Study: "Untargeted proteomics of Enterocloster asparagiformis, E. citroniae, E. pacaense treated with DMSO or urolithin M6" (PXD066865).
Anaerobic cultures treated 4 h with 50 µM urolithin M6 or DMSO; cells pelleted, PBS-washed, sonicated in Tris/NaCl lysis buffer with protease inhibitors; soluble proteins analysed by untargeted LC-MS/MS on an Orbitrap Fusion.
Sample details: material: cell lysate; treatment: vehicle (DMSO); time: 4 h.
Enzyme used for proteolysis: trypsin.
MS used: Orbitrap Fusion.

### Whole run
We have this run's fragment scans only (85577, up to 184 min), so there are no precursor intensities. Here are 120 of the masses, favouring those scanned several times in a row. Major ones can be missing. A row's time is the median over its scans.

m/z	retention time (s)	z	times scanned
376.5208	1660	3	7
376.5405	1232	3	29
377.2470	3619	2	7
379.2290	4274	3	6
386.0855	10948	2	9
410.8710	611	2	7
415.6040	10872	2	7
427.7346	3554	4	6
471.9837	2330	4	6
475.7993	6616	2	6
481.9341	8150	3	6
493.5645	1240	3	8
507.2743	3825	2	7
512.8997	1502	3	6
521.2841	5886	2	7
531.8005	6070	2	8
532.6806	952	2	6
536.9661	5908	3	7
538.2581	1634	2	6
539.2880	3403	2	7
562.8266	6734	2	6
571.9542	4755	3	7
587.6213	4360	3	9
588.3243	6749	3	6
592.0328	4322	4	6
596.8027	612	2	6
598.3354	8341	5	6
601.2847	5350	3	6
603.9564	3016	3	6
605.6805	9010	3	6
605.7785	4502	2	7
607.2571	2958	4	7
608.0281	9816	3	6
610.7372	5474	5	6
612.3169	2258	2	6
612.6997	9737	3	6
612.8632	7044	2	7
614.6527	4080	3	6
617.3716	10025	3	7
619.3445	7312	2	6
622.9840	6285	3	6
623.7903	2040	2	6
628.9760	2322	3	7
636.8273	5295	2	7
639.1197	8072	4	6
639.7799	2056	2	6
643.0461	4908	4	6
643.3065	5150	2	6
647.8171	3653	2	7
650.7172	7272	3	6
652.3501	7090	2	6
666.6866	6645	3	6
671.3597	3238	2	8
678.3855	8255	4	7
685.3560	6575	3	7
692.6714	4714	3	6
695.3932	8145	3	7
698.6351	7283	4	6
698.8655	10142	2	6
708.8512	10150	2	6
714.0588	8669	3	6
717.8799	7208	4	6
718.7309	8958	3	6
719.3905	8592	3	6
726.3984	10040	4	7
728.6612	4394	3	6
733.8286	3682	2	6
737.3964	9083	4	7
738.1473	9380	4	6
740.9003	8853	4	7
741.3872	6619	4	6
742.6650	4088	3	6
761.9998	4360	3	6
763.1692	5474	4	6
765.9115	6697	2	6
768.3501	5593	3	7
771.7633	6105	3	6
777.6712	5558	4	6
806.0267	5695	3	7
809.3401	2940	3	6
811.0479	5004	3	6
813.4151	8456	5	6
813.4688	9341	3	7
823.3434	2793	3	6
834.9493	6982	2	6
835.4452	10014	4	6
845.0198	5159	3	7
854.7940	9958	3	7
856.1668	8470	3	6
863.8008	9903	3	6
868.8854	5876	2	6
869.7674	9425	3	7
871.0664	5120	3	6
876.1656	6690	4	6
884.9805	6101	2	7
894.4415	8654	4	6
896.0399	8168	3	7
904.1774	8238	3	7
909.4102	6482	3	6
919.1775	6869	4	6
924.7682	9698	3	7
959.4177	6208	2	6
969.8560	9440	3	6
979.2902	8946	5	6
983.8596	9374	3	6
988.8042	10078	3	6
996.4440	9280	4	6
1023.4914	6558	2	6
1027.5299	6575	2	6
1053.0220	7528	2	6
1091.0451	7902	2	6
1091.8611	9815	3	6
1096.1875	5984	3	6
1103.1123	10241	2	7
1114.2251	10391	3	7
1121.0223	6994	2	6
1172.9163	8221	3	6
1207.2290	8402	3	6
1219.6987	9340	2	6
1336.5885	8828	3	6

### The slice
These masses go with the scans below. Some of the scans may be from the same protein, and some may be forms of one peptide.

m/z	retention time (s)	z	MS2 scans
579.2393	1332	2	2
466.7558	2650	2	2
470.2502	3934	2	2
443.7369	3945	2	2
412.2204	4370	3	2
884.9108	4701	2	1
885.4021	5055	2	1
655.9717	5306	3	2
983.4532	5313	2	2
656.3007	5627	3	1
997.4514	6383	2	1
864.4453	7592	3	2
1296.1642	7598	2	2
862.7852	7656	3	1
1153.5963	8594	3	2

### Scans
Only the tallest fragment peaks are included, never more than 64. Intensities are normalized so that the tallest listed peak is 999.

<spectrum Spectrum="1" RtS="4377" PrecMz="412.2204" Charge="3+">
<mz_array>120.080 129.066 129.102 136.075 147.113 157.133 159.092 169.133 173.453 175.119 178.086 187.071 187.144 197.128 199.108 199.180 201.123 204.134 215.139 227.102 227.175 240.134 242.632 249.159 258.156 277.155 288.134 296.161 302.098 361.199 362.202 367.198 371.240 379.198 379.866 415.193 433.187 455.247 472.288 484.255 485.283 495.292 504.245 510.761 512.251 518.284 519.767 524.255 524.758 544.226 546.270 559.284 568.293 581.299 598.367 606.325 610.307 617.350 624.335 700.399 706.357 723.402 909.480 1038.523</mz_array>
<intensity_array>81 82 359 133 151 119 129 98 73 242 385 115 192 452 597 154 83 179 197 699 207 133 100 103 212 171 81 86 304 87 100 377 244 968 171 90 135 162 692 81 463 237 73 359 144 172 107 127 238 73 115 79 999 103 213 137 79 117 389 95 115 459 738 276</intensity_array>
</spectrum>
Interpretation: VPEWVEKYGK
ID confidence: near certain
Labelled peaks: y1-H2O at 129.102, immonium Y at 136.075, y1 at 147.113, immonium W at 159.092, a2 at 169.133, b2 at 197.128, y2 at 204.134, y6++ at 362.202, y3 at 367.198, y9+++ at 379.198, y7++ at 455.247, a4 at 484.255, y4 at 495.292, y8-H2O++ at 510.761, b4 at 512.251, y8++ at 519.767, y9-H2O++ at 559.284, y9++ at 568.293, y5-H2O at 606.325, y5 at 624.335, y6 at 723.402, y7 at 909.480, y8 at 1038.523

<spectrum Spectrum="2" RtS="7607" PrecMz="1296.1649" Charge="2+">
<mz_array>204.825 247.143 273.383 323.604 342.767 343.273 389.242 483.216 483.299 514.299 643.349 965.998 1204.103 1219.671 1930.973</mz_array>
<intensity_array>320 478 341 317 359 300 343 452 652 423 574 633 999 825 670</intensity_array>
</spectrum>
Interpretation: FVLETAPDPTSDVGVAGAQAYILEK
ID confidence: toss-up
Labelled peaks: b2 at 247.143, y3 at 389.242, b6-H2O at 643.349, y19++ at 965.998, y12 at 1219.671, y19 at 1930.973

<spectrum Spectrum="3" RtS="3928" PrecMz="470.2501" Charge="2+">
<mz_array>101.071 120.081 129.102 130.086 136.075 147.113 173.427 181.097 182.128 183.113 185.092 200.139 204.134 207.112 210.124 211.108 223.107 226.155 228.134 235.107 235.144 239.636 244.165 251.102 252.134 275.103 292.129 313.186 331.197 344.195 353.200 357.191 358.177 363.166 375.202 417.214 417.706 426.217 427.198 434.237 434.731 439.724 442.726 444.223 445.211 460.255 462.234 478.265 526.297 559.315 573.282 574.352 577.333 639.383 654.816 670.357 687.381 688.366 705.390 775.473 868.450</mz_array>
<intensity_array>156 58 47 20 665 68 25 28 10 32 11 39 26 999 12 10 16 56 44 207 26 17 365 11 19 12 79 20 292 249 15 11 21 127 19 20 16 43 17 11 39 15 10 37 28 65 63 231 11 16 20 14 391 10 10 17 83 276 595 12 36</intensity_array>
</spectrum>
Interpretation: AYQVFSPK
ID confidence: near certain
Labelled peaks: immonium Q at 101.071, immonium F at 120.081, y1-H2O at 129.102, y1-NH3 at 130.086, immonium Y at 136.075, y1 at 147.113, internal-SP at 185.092, internal-QV-CO at 200.139, a2 at 207.112, y2-H2O at 226.155, internal-QV at 228.134, b2 at 235.107, y4++ at 239.636, y2 at 244.165, internal-YQ at 292.129, y3-H2O at 313.186, y3 at 331.197, y6-H2O++ at 344.195, y6++ at 353.200, b3 at 363.166, internal-QVF at 375.202, y7-NH3++ at 426.217, a4 at 434.237, y7++ at 434.731, b4-H2O at 444.223, b4-NH3 at 445.211, y4-H2O at 460.255, b4 at 462.234, y4 at 478.265, y5 at 577.333, y6-H2O at 687.381, y6-NH3 at 688.366, y6 at 705.390, y7 at 868.450

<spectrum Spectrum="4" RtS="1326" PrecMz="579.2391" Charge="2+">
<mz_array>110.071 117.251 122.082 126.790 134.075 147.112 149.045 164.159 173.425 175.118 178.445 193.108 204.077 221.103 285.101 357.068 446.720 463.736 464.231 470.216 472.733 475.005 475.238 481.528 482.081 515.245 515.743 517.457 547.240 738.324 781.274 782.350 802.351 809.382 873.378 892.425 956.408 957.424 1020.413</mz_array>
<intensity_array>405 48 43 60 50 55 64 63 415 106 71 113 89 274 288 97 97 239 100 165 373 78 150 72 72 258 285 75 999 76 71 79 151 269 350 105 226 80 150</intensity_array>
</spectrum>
Interpretation: HM(ox)AYETM(ox)SR
ID confidence: near certain
Labelled peaks: immonium H at 110.071, y1 at 175.118, b2-CH4SO at 221.103, b2 at 285.101, p-CH4SO++ at 547.240, y7-CH4SO at 809.382, y7 at 873.378, y8 at 1020.413

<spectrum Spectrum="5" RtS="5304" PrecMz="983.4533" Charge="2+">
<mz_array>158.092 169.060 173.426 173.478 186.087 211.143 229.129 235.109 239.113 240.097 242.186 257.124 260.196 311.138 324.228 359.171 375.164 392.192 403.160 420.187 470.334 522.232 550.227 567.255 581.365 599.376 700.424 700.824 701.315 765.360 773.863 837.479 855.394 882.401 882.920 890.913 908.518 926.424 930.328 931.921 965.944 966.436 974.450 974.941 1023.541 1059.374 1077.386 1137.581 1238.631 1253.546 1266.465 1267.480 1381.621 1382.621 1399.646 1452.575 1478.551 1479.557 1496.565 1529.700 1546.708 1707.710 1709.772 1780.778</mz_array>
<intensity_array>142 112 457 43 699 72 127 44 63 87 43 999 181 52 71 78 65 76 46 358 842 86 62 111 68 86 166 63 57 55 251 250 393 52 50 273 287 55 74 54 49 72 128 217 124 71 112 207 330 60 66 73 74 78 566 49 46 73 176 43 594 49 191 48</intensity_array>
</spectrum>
Interpretation: NAAYFC[+58.0055]TNDAHTEPLLK
ID confidence: very likely
Labelled peaks: a2 at 158.092, b2-NH3 at 169.060, b2 at 186.087, internal-PL at 211.143, a3 at 229.129, internal-AY at 235.109, b3-H2O at 239.113, b3-NH3 at 240.097, y2-H2O at 242.186, b3 at 257.124, y2 at 260.196, internal-YF at 311.138, internal-PLL at 324.228, a4 at 392.192, b4-NH3 at 403.160, b4 at 420.187, y4 at 470.334, b5-NH3 at 550.227, b5 at 567.255, y5-H2O at 581.365, y5 at 599.376, y6 at 700.424, y13++ at 773.863, y7 at 837.479, y14++ at 855.394, y15-NH3++ at 882.401, y15++ at 890.913, y8 at 908.518, y16++ at 926.424, p-H2O++ at 974.450, p-NH3++ at 974.941, y9 at 1023.541, y10 at 1137.581, y11 at 1238.631, b11 at 1266.465, y12-H2O at 1381.621, y12-NH3 at 1382.621, y12 at 1399.646, b13-H2O at 1478.551, b13-NH3 at 1479.557, b13 at 1496.565, y13-NH3 at 1529.700, y13 at 1546.708, y14 at 1709.772

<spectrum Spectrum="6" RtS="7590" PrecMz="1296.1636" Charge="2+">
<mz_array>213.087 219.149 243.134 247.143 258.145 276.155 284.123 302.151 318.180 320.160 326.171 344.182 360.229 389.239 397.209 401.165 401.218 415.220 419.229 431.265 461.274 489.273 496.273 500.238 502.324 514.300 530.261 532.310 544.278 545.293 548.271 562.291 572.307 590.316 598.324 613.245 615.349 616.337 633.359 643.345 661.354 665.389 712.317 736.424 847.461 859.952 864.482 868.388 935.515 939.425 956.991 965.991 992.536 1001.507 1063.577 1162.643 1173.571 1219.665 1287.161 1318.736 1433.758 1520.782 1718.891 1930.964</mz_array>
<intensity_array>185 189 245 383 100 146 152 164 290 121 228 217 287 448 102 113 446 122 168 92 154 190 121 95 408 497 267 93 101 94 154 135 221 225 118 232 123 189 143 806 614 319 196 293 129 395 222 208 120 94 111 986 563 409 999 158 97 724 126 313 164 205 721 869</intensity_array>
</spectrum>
Interpretation: FVLETAPDPTSDVGVAGAQAYILEK
ID confidence: near certain
Labelled peaks: internal-PD at 213.087, a2 at 219.149, internal-LE at 243.134, b2 at 247.143, y2-H2O at 258.145, y2 at 276.155, internal-APD at 284.123, internal-LET-H2O at 326.171, internal-LET at 344.182, b3 at 360.229, y3 at 389.239, internal-DPTS at 401.165, internal-LETA at 415.220, a4 at 461.274, b4 at 489.273, y4 at 502.324, b5-H2O at 572.307, b5 at 590.316, internal-PDPTSD at 613.245, a6 at 633.359, b6-H2O at 643.345, b6 at 661.354, y5 at 665.389, y6 at 736.424, y7-NH3 at 847.461, y17++ at 859.952, y7 at 864.482, y8 at 935.515, y19-H2O++ at 956.991, y19++ at 965.991, y9 at 992.536, y20++ at 1001.507, y10 at 1063.577, y11 at 1162.643, y12 at 1219.665, p-H2O++ at 1287.161, y13 at 1318.736, y14 at 1433.758, y15 at 1520.782, y17 at 1718.891, y19 at 1930.964

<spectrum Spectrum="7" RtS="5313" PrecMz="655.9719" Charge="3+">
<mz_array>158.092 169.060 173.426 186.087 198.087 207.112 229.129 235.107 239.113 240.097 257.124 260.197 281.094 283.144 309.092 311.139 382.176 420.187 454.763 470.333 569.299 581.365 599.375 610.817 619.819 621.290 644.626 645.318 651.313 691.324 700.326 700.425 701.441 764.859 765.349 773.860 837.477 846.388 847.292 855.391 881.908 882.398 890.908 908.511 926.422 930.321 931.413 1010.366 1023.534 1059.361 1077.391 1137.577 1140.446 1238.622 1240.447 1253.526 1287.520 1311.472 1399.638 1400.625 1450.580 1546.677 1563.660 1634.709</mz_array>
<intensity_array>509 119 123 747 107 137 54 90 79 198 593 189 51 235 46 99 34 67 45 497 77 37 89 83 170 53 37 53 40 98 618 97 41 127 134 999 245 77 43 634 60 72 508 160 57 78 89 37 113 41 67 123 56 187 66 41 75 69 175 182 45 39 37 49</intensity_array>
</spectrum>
Same neutral mass as scan 5, in a different charge state and at about the same time. Shared peaks include that scan's y9, y10, y11, y12, y13++, y14++, y15++ and y16++.
Interpretation: NAAYFC[+58.0055]TNDAHTEPLLK
ID confidence: very likely
Labelled peaks: a2 at 158.092, b2-NH3 at 169.060, b2 at 186.087, internal-AY-CO at 207.112, a3 at 229.129, internal-AY at 235.107, b3-H2O at 239.113, b3-NH3 at 240.097, b3 at 257.124, y2 at 260.197, internal-FC[+58.0055]-CO at 281.094, internal-YF-CO at 283.144, internal-FC[+58.0055] at 309.092, internal-YF at 311.139, internal-AYF at 382.176, b4 at 420.187, y8++ at 454.763, y4 at 470.333, y10++ at 569.299, y5-H2O at 581.365, y5 at 599.375, y11-H2O++ at 610.817, y11++ at 619.819, y12-H2O++ at 691.324, y12++ at 700.326, y6 at 700.425, y13-H2O++ at 764.859, y13-NH3++ at 765.349, y13++ at 773.860, y7 at 837.477, y14-H2O++ at 846.388, y14++ at 855.391, y15-H2O++ at 881.908, y15-NH3++ at 882.398, y15++ at 890.908, y8 at 908.511, y16++ at 926.422, y9 at 1023.534, y10 at 1137.577, y11 at 1238.622, y12 at 1399.638

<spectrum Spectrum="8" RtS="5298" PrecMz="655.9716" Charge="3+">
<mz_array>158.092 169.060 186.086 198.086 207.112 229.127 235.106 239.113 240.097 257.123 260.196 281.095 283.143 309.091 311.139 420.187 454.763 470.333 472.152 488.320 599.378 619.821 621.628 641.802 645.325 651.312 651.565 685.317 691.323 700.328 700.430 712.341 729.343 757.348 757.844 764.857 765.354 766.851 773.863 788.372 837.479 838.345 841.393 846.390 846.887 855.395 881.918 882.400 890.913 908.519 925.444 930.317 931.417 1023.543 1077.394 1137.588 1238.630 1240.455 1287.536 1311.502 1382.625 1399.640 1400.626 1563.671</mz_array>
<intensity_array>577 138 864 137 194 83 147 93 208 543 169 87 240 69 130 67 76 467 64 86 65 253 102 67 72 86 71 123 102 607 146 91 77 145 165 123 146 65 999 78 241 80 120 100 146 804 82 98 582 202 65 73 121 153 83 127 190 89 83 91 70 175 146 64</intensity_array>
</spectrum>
Same precursor as scan 7 and at about the same time. The peaks in common include that scan's y10, y11, y11++, y12, y12++, y13++, y14++ and y15++.
Interpretation: NAAYFC[+58.0055]TNDAHTEPLLK
ID confidence: very likely
Labelled peaks: a2 at 158.092, b2-NH3 at 169.060, b2 at 186.086, internal-AY-CO at 207.112, a3 at 229.127, internal-AY at 235.106, b3-H2O at 239.113, b3-NH3 at 240.097, b3 at 257.123, y2 at 260.196, internal-FC[+58.0055]-CO at 281.095, internal-YF-CO at 283.143, internal-FC[+58.0055] at 309.091, internal-YF at 311.139, b4 at 420.187, y8++ at 454.763, y4 at 470.333, internal-YFC[+58.0055] at 472.152, y5 at 599.378, y11++ at 619.821, y12-H2O++ at 691.323, y12++ at 700.328, y6 at 700.430, y13-H2O++ at 764.857, y13-NH3++ at 765.354, y13++ at 773.863, y7 at 837.479, y14-H2O++ at 846.390, y14-NH3++ at 846.887, y14++ at 855.395, y15-NH3++ at 882.400, y15++ at 890.913, y8 at 908.519, y9 at 1023.543, y10 at 1137.588, y11 at 1238.630, y12-NH3 at 1382.625, y12 at 1399.640

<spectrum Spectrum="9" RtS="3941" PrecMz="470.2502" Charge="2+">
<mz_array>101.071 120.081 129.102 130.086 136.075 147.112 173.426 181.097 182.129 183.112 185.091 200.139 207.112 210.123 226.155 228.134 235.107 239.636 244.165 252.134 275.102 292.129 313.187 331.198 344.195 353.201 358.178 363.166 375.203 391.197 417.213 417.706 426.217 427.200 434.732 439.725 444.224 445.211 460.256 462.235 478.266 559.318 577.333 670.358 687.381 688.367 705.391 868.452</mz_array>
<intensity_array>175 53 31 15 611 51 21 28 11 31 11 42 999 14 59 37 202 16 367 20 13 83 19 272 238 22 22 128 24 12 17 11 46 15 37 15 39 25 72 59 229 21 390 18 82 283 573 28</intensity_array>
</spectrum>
The same precursor as scan 3 and at about the same time. The peaks in common include scan 3's y3, y4, y4++, y5, y6, y6++, y7 and y7++.
Interpretation: AYQVFSPK
ID confidence: near certain
Labelled peaks: immonium Q at 101.071, immonium F at 120.081, y1-H2O at 129.102, y1-NH3 at 130.086, immonium Y at 136.075, y1 at 147.112, internal-SP at 185.091, internal-QV-CO at 200.139, a2 at 207.112, y2-H2O at 226.155, internal-QV at 228.134, b2 at 235.107, y4++ at 239.636, y2 at 244.165, internal-YQ at 292.129, y3-H2O at 313.187, y3 at 331.198, y6-H2O++ at 344.195, y6++ at 353.201, b3 at 363.166, internal-QVF at 375.203, internal-YQV at 391.197, y7-NH3++ at 426.217, y7++ at 434.732, b4-H2O at 444.224, b4-NH3 at 445.211, y4-H2O at 460.256, b4 at 462.235, y4 at 478.266, y5-H2O at 559.318, y5 at 577.333, y6-H2O at 687.381, y6-NH3 at 688.367, y6 at 705.391, y7 at 868.452

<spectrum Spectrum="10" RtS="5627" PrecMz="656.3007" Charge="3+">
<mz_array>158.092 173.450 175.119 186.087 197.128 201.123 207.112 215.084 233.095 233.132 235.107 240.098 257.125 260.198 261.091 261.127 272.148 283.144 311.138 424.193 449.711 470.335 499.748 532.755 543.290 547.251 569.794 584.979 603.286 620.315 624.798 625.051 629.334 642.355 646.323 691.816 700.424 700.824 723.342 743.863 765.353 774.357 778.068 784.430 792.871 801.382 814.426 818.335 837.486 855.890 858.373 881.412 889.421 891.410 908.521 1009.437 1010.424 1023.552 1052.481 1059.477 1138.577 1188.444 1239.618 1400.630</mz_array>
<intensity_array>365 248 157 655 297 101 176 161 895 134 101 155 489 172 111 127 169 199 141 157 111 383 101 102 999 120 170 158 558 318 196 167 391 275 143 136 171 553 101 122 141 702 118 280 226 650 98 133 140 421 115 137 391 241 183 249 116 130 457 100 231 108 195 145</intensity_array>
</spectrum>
Against scan 7, the neutral mass is about 0.99 Da heavier. Shared peaks include scan 7's b2, b3, y2, y4, y6, y7, y8 and y9. Shifted by that mass, divided by the ion's charge: scan 7's y10 to 1138.577, y10++ to 569.794, y11 to 1239.618, y11++ to 620.315, y12 to 1400.630.
Interpretation: NAAYFC[+58.0055]TN[+0.9840]DAHTEPLLK
ID confidence: very likely
Labelled peaks: a2 at 158.092, b2 at 186.087, b3-NH3 at 240.098, b3 at 257.125, y2 at 260.198, y4 at 470.335, y10++ at 569.794, y11++ at 620.315, y12-H2O++ at 691.816, y6 at 700.424, y12++ at 700.824, y13-H2O++ at 765.353, y13++ at 774.357, y7 at 837.486, y14++ at 855.890, y15++ at 891.410, y8 at 908.521, y9 at 1023.552, y10 at 1138.577, y11 at 1239.618, y12 at 1400.630

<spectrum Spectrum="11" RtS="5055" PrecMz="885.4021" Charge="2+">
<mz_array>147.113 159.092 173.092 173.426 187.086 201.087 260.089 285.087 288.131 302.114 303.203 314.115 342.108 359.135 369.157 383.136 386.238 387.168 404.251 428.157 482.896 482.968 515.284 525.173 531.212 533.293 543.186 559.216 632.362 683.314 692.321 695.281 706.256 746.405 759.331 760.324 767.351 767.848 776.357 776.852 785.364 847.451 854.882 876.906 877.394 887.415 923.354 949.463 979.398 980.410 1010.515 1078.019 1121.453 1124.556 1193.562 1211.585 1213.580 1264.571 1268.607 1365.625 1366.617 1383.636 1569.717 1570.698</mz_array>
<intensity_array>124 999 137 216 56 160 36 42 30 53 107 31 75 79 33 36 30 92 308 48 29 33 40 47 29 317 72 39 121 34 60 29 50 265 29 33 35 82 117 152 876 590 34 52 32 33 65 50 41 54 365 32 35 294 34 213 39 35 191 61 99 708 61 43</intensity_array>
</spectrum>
Interpretation: AEWN(deam)GSNYTNVETGVK
ID confidence: near certain
Labelled peaks: y1 at 147.113, immonium W at 159.092, a2 at 173.092, b2 at 201.087, internal-N(deam)GS at 260.089, internal-WN(deam) at 302.114, y3 at 303.203, internal-WN(deam)G at 359.135, b3-H2O at 369.157, y4-H2O at 386.238, b3 at 387.168, y4 at 404.251, y5-H2O at 515.284, y5 at 533.293, b5 at 559.216, y6 at 632.362, y13-H2O++ at 683.314, y13++ at 692.321, y7 at 746.405, y14-H2O++ at 776.357, y14-NH3++ at 776.852, y14++ at 785.364, y8 at 847.451, b8 at 923.354, y9 at 1010.515, y10 at 1124.556, y11 at 1211.585, y12 at 1268.607, y13-H2O at 1365.625, y13-NH3 at 1366.617, y13 at 1383.636, y14 at 1569.717

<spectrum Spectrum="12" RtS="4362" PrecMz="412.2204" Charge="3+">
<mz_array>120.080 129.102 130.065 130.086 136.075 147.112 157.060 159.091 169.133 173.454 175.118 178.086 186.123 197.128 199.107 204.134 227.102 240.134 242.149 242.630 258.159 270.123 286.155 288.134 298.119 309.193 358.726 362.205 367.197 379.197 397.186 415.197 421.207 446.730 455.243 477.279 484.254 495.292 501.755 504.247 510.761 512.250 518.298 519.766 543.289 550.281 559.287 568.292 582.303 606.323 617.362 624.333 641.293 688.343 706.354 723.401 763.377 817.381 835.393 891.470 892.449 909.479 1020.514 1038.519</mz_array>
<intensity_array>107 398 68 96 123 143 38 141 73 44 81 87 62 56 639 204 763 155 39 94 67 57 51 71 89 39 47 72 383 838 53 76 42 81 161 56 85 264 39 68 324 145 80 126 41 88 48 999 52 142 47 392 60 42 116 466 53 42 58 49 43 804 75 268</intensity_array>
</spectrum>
Same precursor as scan 1 and at about the same time. The peaks in common include that scan's y6, y6++, y7, y7++, y8, y8++, y9++ and y9+++.
Interpretation: VPEWVEKYGK
ID confidence: near certain
Labelled peaks: y1-H2O at 129.102, y1-NH3 at 130.086, immonium Y at 136.075, y1 at 147.112, immonium W at 159.091, a2 at 169.133, y2-H2O at 186.123, b2 at 197.128, internal-PE-CO at 199.107, y2 at 204.134, internal-PE at 227.102, internal-WV-CO at 258.159, internal-WV at 286.155, y6++ at 362.205, y3 at 367.197, y9+++ at 379.197, internal-EWV-H2O at 397.186, internal-EWV at 415.197, internal-EKY at 421.207, y7-NH3++ at 446.730, y7++ at 455.243, y4-H2O at 477.279, a4 at 484.254, y4 at 495.292, y8-H2O++ at 510.761, b4 at 512.250, y8++ at 519.766, internal-WVEK at 543.289, y9-H2O++ at 559.287, y9++ at 568.292, y5-H2O at 606.323, y5 at 624.333, internal-PEWVE at 641.293, y6 at 723.401, y7-H2O at 891.470, y7-NH3 at 892.449, y7 at 909.479, y8-H2O at 1020.514, y8 at 1038.519

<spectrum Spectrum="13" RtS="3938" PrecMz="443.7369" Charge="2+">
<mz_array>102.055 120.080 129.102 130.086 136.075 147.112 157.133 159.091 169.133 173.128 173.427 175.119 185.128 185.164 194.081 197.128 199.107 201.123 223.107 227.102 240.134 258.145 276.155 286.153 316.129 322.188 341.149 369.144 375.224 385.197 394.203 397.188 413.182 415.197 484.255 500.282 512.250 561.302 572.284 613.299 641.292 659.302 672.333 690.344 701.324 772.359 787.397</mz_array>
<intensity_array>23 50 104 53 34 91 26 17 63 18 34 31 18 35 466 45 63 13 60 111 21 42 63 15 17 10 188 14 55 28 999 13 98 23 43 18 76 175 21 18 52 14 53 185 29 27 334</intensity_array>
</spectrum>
Compared with scan 1, this peptide measures about 348.18 Da lighter. Shared peaks include that scan's b2, b4 and y1. Moved by the same mass, divided by the ion's charge: scan 1's y5 to 276.155 (y2 here), y6 to 375.224 (y3 here), y7 to 561.302 (y4 here), y8 to 690.344 (y5 here), y9++ to 394.203 (y6++ here).
Interpretation: VPEWVEK
ID confidence: near certain
Labelled peaks: immonium E at 102.055, y1-H2O at 129.102, y1-NH3 at 130.086, y1 at 147.112, immonium W at 159.091, a2 at 169.133, b2 at 197.128, internal-PE-CO at 199.107, internal-PE at 227.102, y2-H2O at 258.145, y2 at 276.155, internal-WV at 286.153, internal-EW at 316.129, y3 at 375.224, y6-H2O++ at 385.197, y6++ at 394.203, internal-EWV-H2O at 397.188, internal-PEW at 413.182, internal-EWV at 415.197, a4 at 484.255, b4 at 512.250, y4 at 561.302, internal-PEWVE at 641.292, y5-H2O at 672.333, y5 at 690.344, y6 at 787.397

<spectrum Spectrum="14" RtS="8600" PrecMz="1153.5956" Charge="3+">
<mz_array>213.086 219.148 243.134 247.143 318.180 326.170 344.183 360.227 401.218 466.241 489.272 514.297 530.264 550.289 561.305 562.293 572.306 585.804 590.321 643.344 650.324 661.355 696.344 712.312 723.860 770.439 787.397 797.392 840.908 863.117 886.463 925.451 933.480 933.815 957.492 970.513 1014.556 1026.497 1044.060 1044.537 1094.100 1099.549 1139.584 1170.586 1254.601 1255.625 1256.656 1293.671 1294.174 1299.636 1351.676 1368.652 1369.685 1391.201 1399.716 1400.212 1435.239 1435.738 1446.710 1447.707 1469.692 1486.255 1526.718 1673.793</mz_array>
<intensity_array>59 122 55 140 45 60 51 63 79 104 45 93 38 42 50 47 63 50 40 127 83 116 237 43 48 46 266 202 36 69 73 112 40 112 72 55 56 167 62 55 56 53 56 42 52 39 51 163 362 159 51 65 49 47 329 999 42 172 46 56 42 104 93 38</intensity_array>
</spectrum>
Against scan 6, this peptide measures about 867.45 Da heavier. The peaks in common include scan 6's b2, b3, b4, b5 and b6. Shifted by that mass, divided by the ion's charge: scan 6's y17++ to 1293.671 (y24++ here), y19++ to 1399.716 (y26++ here), y20++ to 1435.239 (y27++ here).
Interpretation: FVLETAPDPTSDVGVAGAQAYILEKVPEWVEK
ID confidence: very likely
Labelled peaks: a2 at 219.148, b2 at 247.143, internal-VPE at 326.170, internal-LET at 344.183, b3 at 360.227, b4 at 489.272, y4 at 561.305, y9++ at 572.306, b5 at 590.321, b6-H2O at 643.344, b6 at 661.355, y6 at 787.397, y7 at 886.463, y17-NH3++ at 957.492, y8 at 1014.556, y19++ at 1044.060, y24++ at 1293.671, y24++ M+1 at 1294.174, y26-NH3++ at 1391.201, y26++ at 1399.716, y26++ M+1 at 1400.212, y27++ at 1435.239

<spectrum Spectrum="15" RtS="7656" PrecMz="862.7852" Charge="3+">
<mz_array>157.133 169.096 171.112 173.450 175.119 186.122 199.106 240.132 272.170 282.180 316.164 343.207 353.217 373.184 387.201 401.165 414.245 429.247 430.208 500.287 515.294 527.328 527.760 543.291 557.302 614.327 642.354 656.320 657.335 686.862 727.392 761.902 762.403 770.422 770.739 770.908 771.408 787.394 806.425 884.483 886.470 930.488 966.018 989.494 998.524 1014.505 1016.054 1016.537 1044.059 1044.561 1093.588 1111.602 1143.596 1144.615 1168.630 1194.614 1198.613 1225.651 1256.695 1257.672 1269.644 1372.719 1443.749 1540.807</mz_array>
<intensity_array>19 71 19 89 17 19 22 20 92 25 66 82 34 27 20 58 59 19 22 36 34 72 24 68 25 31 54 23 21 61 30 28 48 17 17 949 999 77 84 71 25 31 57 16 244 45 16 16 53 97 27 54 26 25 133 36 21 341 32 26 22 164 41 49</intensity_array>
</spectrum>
Against scan 14, the neutral mass is about 872.43 Da lighter. The peaks in common include that scan's y6, y7 and y19++.
Interpretation: PTSDVGVAGAQAYILEKVPEWVEK
ID confidence: very likely
Labelled peaks: a2 at 171.112, b2 at 199.106, b4 at 401.165, y4-H2O at 543.291, b7 at 656.320, y6 at 787.394, y7 at 886.470, y16++ at 930.488, y17++ at 966.018, y19++ at 1044.059, y19++ M+1 at 1044.561, y20++ at 1093.588, y9 at 1143.596, y22++ at 1194.614, y10 at 1256.695, b15 at 1443.749

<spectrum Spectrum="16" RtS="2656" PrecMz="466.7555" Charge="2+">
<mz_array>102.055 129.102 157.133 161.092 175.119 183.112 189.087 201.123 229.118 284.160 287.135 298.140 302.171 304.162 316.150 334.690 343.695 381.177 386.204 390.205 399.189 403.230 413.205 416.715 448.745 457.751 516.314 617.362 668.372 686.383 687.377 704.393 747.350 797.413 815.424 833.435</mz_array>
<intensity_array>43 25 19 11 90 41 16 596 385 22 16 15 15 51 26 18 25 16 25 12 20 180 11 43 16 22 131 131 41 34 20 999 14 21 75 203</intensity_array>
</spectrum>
Interpretation: VESTIVER
ID confidence: near certain
Labelled peaks: immonium E at 102.055, internal-ST-CO at 161.092, y1 at 175.119, internal-ST at 189.087, a2 at 201.123, b2 at 229.118, internal-STI-H2O at 284.160, y2-NH3 at 287.135, b3-H2O at 298.140, internal-STI at 302.171, y2 at 304.162, b3 at 316.150, y6-H2O++ at 343.695, y3-NH3 at 386.204, b4-H2O at 399.189, y3 at 403.230, p-H2O++ at 457.751, y4 at 516.314, y5 at 617.362, y6-H2O at 686.383, y6 at 704.393, y7-H2O at 815.424, y7 at 833.435

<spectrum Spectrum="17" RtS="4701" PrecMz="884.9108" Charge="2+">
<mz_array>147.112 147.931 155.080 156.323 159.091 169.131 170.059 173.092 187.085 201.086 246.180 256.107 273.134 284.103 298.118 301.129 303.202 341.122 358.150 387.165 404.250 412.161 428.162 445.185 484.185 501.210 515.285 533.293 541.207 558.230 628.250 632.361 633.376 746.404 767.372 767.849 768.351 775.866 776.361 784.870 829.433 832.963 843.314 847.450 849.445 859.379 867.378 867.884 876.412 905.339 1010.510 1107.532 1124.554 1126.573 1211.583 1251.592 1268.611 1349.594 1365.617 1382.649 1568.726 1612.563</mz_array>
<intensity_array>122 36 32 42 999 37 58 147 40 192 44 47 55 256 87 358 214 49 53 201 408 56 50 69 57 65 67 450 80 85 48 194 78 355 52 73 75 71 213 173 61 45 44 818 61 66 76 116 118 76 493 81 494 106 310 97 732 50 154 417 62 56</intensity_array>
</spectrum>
Compared with scan 11, the neutral mass is about 0.98 Da lighter. Shared peaks include that scan's y5, y6, y7, y8, y9, y10, y11 and y12. Shifted by that mass, divided by the ion's charge: that scan's b5 to 558.230, y13 to 1382.649, y14 to 1568.726, y14++ to 784.870.
Interpretation: AEWNGSNYTNVETGVK
ID confidence: near certain
Labelled peaks: y1 at 147.112, immonium W at 159.091, a2 at 173.092, b2 at 201.086, y2 at 246.180, internal-WN-CO at 273.134, internal-WN at 301.129, y3 at 303.202, internal-WNG at 358.150, b3 at 387.165, y4 at 404.250, internal-WNGS at 445.185, b4-NH3 at 484.185, b4 at 501.210, y5-H2O at 515.285, y5 at 533.293, b5-NH3 at 541.207, b5 at 558.230, y6 at 632.361, y7 at 746.404, y14-H2O++ at 775.866, y14-NH3++ at 776.361, y14++ at 784.870, y8-H2O at 829.433, y8 at 847.450, b8-NH3 at 905.339, y9 at 1010.510, y10-NH3 at 1107.532, y10 at 1124.554, y11 at 1211.583, y12-NH3 at 1251.592, y12 at 1268.611, y13-NH3 at 1365.617, y13 at 1382.649, y14 at 1568.726

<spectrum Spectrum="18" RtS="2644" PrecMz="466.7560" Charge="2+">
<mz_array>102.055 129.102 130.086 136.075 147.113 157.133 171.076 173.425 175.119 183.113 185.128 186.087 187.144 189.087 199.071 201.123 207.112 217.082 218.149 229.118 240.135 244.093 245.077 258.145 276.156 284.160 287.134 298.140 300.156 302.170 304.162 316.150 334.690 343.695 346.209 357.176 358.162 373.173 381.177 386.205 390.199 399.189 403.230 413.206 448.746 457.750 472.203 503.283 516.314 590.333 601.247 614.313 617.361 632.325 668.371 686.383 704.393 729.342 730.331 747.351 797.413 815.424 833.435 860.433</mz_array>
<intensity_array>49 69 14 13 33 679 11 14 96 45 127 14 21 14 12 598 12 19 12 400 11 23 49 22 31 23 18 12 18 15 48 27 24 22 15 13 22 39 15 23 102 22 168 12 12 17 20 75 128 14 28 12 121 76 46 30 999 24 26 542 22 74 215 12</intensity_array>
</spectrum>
The same precursor as scan 16 and at about the same time. Recurring here: scan 16's b3, y1, y2, y3, y4, y5, y6 and y7.
Interpretation: VESTIVER
ID confidence: near certain
Labelled peaks: immonium E at 102.055, internal-ST-H2O at 171.076, y1 at 175.119, internal-ST at 189.087, internal-ES-H2O at 199.071, a2 at 201.123, internal-ES at 217.082, b2 at 229.118, internal-STI-H2O at 284.160, y2-NH3 at 287.134, b3-H2O at 298.140, internal-STI at 302.170, y2 at 304.162, b3 at 316.150, y6-H2O++ at 343.695, y3-NH3 at 386.205, b4-H2O at 399.189, y3 at 403.230, p-H2O++ at 457.750, y4 at 516.314, y5 at 617.361, y6-H2O at 686.383, y6 at 704.393, y7-H2O at 815.424, y7 at 833.435

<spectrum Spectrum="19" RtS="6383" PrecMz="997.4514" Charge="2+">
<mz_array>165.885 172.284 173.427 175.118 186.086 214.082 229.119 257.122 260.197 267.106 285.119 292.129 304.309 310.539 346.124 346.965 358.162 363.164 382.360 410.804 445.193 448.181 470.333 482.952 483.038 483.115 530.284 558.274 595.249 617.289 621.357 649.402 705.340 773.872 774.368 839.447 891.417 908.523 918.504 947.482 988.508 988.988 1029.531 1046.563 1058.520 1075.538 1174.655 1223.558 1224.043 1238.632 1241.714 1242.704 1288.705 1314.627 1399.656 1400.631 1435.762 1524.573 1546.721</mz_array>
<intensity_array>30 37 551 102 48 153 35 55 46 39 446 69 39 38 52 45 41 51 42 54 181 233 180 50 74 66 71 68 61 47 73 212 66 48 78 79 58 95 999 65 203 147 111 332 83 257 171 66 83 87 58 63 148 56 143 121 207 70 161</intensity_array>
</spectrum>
Interpretation: [+27.9949]-NAAYFC[+58.0055]TNDAHTEPLLK
ID confidence: long shot
Labelled peaks: a2 at 186.086, b2 at 214.082, a3 at 257.122, y2 at 260.197, b3-H2O at 267.106, b3 at 285.119, b4 at 448.181, y4 at 470.333, b5 at 595.249, y13++ at 773.872, y13++ M+1 at 774.368, y8 at 908.523, y11 at 1238.632, y12 at 1399.656, b13 at 1524.573, y13 at 1546.721

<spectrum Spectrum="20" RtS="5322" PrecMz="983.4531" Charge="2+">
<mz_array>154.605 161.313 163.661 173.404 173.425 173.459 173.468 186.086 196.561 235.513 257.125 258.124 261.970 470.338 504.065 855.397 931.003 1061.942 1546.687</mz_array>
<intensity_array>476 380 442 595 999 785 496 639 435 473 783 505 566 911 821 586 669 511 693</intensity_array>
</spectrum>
The same precursor as scan 5 and at about the same time. Recurring here: that scan's b2, b3, y4 and y14++.
Interpretation: NAAYFC[+58.0055]TNDAHTEPLLK
ID confidence: toss-up
Labelled peaks: b2 at 186.086, b3 at 257.125, y4 at 470.338, y14++ at 855.397

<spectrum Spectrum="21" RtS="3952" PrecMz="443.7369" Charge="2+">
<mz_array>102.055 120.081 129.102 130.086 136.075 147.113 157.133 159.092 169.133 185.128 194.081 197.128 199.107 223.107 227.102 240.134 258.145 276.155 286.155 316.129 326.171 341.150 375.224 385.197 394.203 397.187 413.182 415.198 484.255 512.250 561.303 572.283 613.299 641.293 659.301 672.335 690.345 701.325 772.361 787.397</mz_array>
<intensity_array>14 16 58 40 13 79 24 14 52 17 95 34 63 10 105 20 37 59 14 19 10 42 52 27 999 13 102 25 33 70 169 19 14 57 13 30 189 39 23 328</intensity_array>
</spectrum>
Same precursor as scan 13 and at about the same time. The peaks in common include scan 13's b4, y1, y2, y3, y4, y5, y6 and y6++.
Interpretation: VPEWVEK
ID confidence: near certain
Labelled peaks: immonium E at 102.055, y1-H2O at 129.102, y1-NH3 at 130.086, y1 at 147.113, immonium W at 159.092, a2 at 169.133, b2 at 197.128, internal-PE-CO at 199.107, internal-PE at 227.102, y2-H2O at 258.145, y2 at 276.155, internal-WV at 286.155, internal-EW at 316.129, b3 at 326.171, y3 at 375.224, y6-H2O++ at 385.197, y6++ at 394.203, internal-EWV-H2O at 397.187, internal-PEW at 413.182, internal-EWV at 415.198, a4 at 484.255, b4 at 512.250, y4 at 561.303, internal-PEWVE at 641.293, y5-H2O at 672.335, y5 at 690.345, y6 at 787.397

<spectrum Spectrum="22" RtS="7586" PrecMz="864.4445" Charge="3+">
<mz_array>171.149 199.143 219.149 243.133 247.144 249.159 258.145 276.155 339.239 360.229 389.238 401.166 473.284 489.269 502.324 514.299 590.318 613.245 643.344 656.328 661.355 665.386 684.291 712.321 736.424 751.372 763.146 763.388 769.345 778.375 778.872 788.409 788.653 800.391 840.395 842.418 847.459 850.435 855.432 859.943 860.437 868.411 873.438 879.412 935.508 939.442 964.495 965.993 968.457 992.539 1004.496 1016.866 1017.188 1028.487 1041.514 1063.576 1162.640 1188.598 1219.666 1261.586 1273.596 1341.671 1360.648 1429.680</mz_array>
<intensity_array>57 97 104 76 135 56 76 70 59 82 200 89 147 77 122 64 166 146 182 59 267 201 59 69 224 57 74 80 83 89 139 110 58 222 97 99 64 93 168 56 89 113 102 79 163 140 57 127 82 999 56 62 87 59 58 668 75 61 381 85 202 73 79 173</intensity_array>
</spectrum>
The same neutral mass as scan 6, at another charge and at about the same time. Shared peaks include that scan's y5, y6, y9, y10, y11, y12, y17++ and y19++.
Interpretation: FVLETAPDPTSDVGVAGAQAYILEK
ID confidence: near certain
Labelled peaks: a2 at 219.149, internal-LE at 243.133, b2 at 247.144, y2-H2O at 258.145, y2 at 276.155, b3 at 360.229, y3 at 389.238, internal-DPTS at 401.166, b4 at 489.269, y4 at 502.324, b5 at 590.318, internal-PDPTSD at 613.245, b6-H2O at 643.344, b6 at 661.355, y5 at 665.386, y6 at 736.424, y7-NH3 at 847.459, y17++ at 859.943, b8 at 873.438, y19++ at 965.993, y9 at 992.539, y10 at 1063.576, y11 at 1162.640, y12 at 1219.666, b12 at 1273.596, b14 at 1429.680

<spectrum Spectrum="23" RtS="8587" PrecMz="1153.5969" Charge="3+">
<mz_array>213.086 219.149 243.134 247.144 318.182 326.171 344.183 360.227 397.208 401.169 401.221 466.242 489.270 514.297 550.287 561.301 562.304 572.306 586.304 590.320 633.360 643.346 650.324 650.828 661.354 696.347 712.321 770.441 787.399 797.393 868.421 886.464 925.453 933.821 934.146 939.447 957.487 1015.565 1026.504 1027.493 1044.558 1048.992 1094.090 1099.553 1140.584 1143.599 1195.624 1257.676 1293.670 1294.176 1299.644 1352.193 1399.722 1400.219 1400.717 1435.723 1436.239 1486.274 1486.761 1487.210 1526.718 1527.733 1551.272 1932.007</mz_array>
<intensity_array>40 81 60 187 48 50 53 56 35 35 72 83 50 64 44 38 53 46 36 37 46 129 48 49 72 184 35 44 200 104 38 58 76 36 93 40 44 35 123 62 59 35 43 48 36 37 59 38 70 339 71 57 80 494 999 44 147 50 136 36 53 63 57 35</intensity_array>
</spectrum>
The same precursor as scan 14 and at about the same time. The peaks in common include scan 14's b5, b6, y4, y6, y7, y9++, y24++ and y26++.
Interpretation: FVLETAPDPTSDVGVAGAQAYILEKVPEWVEK
ID confidence: very likely
Labelled peaks: a2 at 219.149, b2 at 247.144, internal-VPE at 326.171, internal-LET at 344.183, b3 at 360.227, internal-DPTS at 401.169, b4 at 489.270, y4 at 561.301, y9++ at 572.306, b5 at 590.320, a6 at 633.360, b6-H2O at 643.346, b6 at 661.354, y6 at 787.399, y7 at 886.464, y9 at 1143.599, y24++ at 1293.670, y26++ at 1399.722

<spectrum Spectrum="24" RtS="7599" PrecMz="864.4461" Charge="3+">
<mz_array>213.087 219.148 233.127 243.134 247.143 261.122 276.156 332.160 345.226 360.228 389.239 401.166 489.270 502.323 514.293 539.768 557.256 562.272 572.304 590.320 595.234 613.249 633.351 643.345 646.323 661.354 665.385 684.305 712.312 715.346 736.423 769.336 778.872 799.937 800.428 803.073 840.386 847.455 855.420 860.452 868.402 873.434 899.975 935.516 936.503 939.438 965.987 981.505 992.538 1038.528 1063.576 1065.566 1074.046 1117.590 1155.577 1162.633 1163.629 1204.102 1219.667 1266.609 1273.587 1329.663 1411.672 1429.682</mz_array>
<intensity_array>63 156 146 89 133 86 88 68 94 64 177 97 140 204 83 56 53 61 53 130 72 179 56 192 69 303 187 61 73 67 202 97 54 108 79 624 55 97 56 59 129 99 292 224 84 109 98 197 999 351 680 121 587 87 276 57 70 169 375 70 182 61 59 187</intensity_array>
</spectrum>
Same neutral mass as scan 6, at another charge and at about the same time. Recurring here: that scan's y4, y5, y6, y8, y9, y10, y12 and y19++.
Interpretation: FVLETAPDPTSDVGVAGAQAYILEK
ID confidence: near certain
Labelled peaks: internal-PD at 213.087, a2 at 219.148, internal-LE at 243.134, b2 at 247.143, y2 at 276.156, b3 at 360.228, y3 at 389.239, internal-DPTS at 401.166, b4 at 489.270, y4 at 502.323, internal-PTSDVG at 557.256, b5-H2O at 572.304, b5 at 590.320, internal-PDPTSD at 613.249, b6-H2O at 643.345, b6 at 661.354, y5 at 665.385, y6 at 736.423, y7-NH3 at 847.455, b8-H2O at 855.420, b8 at 873.434, y8 at 935.516, y19++ at 965.987, y9 at 992.538, y10 at 1063.576, y12 at 1219.667, b12 at 1273.587, b14-H2O at 1411.672, b14 at 1429.682

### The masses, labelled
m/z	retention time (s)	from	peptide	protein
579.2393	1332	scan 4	HM(ox)AYETM(ox)SR	DUF3798 domain-containing protein (A0ABV1D8V6)
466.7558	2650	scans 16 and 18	VESTIVER	DUF3798 domain-containing protein (A0ABV1D8V6)
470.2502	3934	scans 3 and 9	AYQVFSPK	DUF3798 domain-containing protein (A0ABV1D8V6)
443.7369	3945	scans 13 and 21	VPEWVEK	DUF3798 domain-containing protein (A0ABV1D8V6)
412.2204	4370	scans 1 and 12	VPEWVEKYGK	DUF3798 domain-containing protein (A0ABV1D8V6)
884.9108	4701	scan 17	AEWNGSNYTNVETGVK	DUF3798 domain-containing protein (A0ABV1D8V6)
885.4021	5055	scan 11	AEWN(deam)GSNYTNVETGVK	DUF3798 domain-containing protein (A0ABV1D8V6)
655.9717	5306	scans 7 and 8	NAAYFC[+58.0055]TNDAHTEPLLK	DUF3798 domain-containing protein (A0ABV1D8V6)
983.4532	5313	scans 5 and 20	NAAYFC[+58.0055]TNDAHTEPLLK	DUF3798 domain-containing protein (A0ABV1D8V6)
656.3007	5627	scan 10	NAAYFC[+58.0055]TN[+0.9840]DAHTEPLLK	DUF3798 domain-containing protein (A0ABV1D8V6)
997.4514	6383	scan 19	[+27.9949]-NAAYFC[+58.0055]TNDAHTEPLLK (only a guess)	DUF3798 domain-containing protein (A0ABV1D8V6), if the peptide is right
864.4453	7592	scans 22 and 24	FVLETAPDPTSDVGVAGAQAYILEK	DUF3798 domain-containing protein (A0ABV1D8V6)
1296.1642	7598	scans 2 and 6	FVLETAPDPTSDVGVAGAQAYILEK	DUF3798 domain-containing protein (A0ABV1D8V6)
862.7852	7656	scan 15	PTSDVGVAGAQAYILEKVPEWVEK	DUF3798 domain-containing protein (A0ABV1D8V6)
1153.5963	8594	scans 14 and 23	FVLETAPDPTSDVGVAGAQAYILEKVPEWVEK	DUF3798 domain-containing protein (A0ABV1D8V6)

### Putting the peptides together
- Scans 1, 3, 4, 5, 6, 7, 8, 9, 10, 11, 12, 13, 14, 15, 16, 17, 18, 21, 22, 23 and 24: 10 peptides of DUF3798 domain-containing protein (WMQ36_17740, A0ABV1D8V6, Enterocloster hominis). These scans cover residues 202-210, 226-277, 320-327 and 371-394 of its 430 residues. Scans 2, 19 and 20 may belong here too.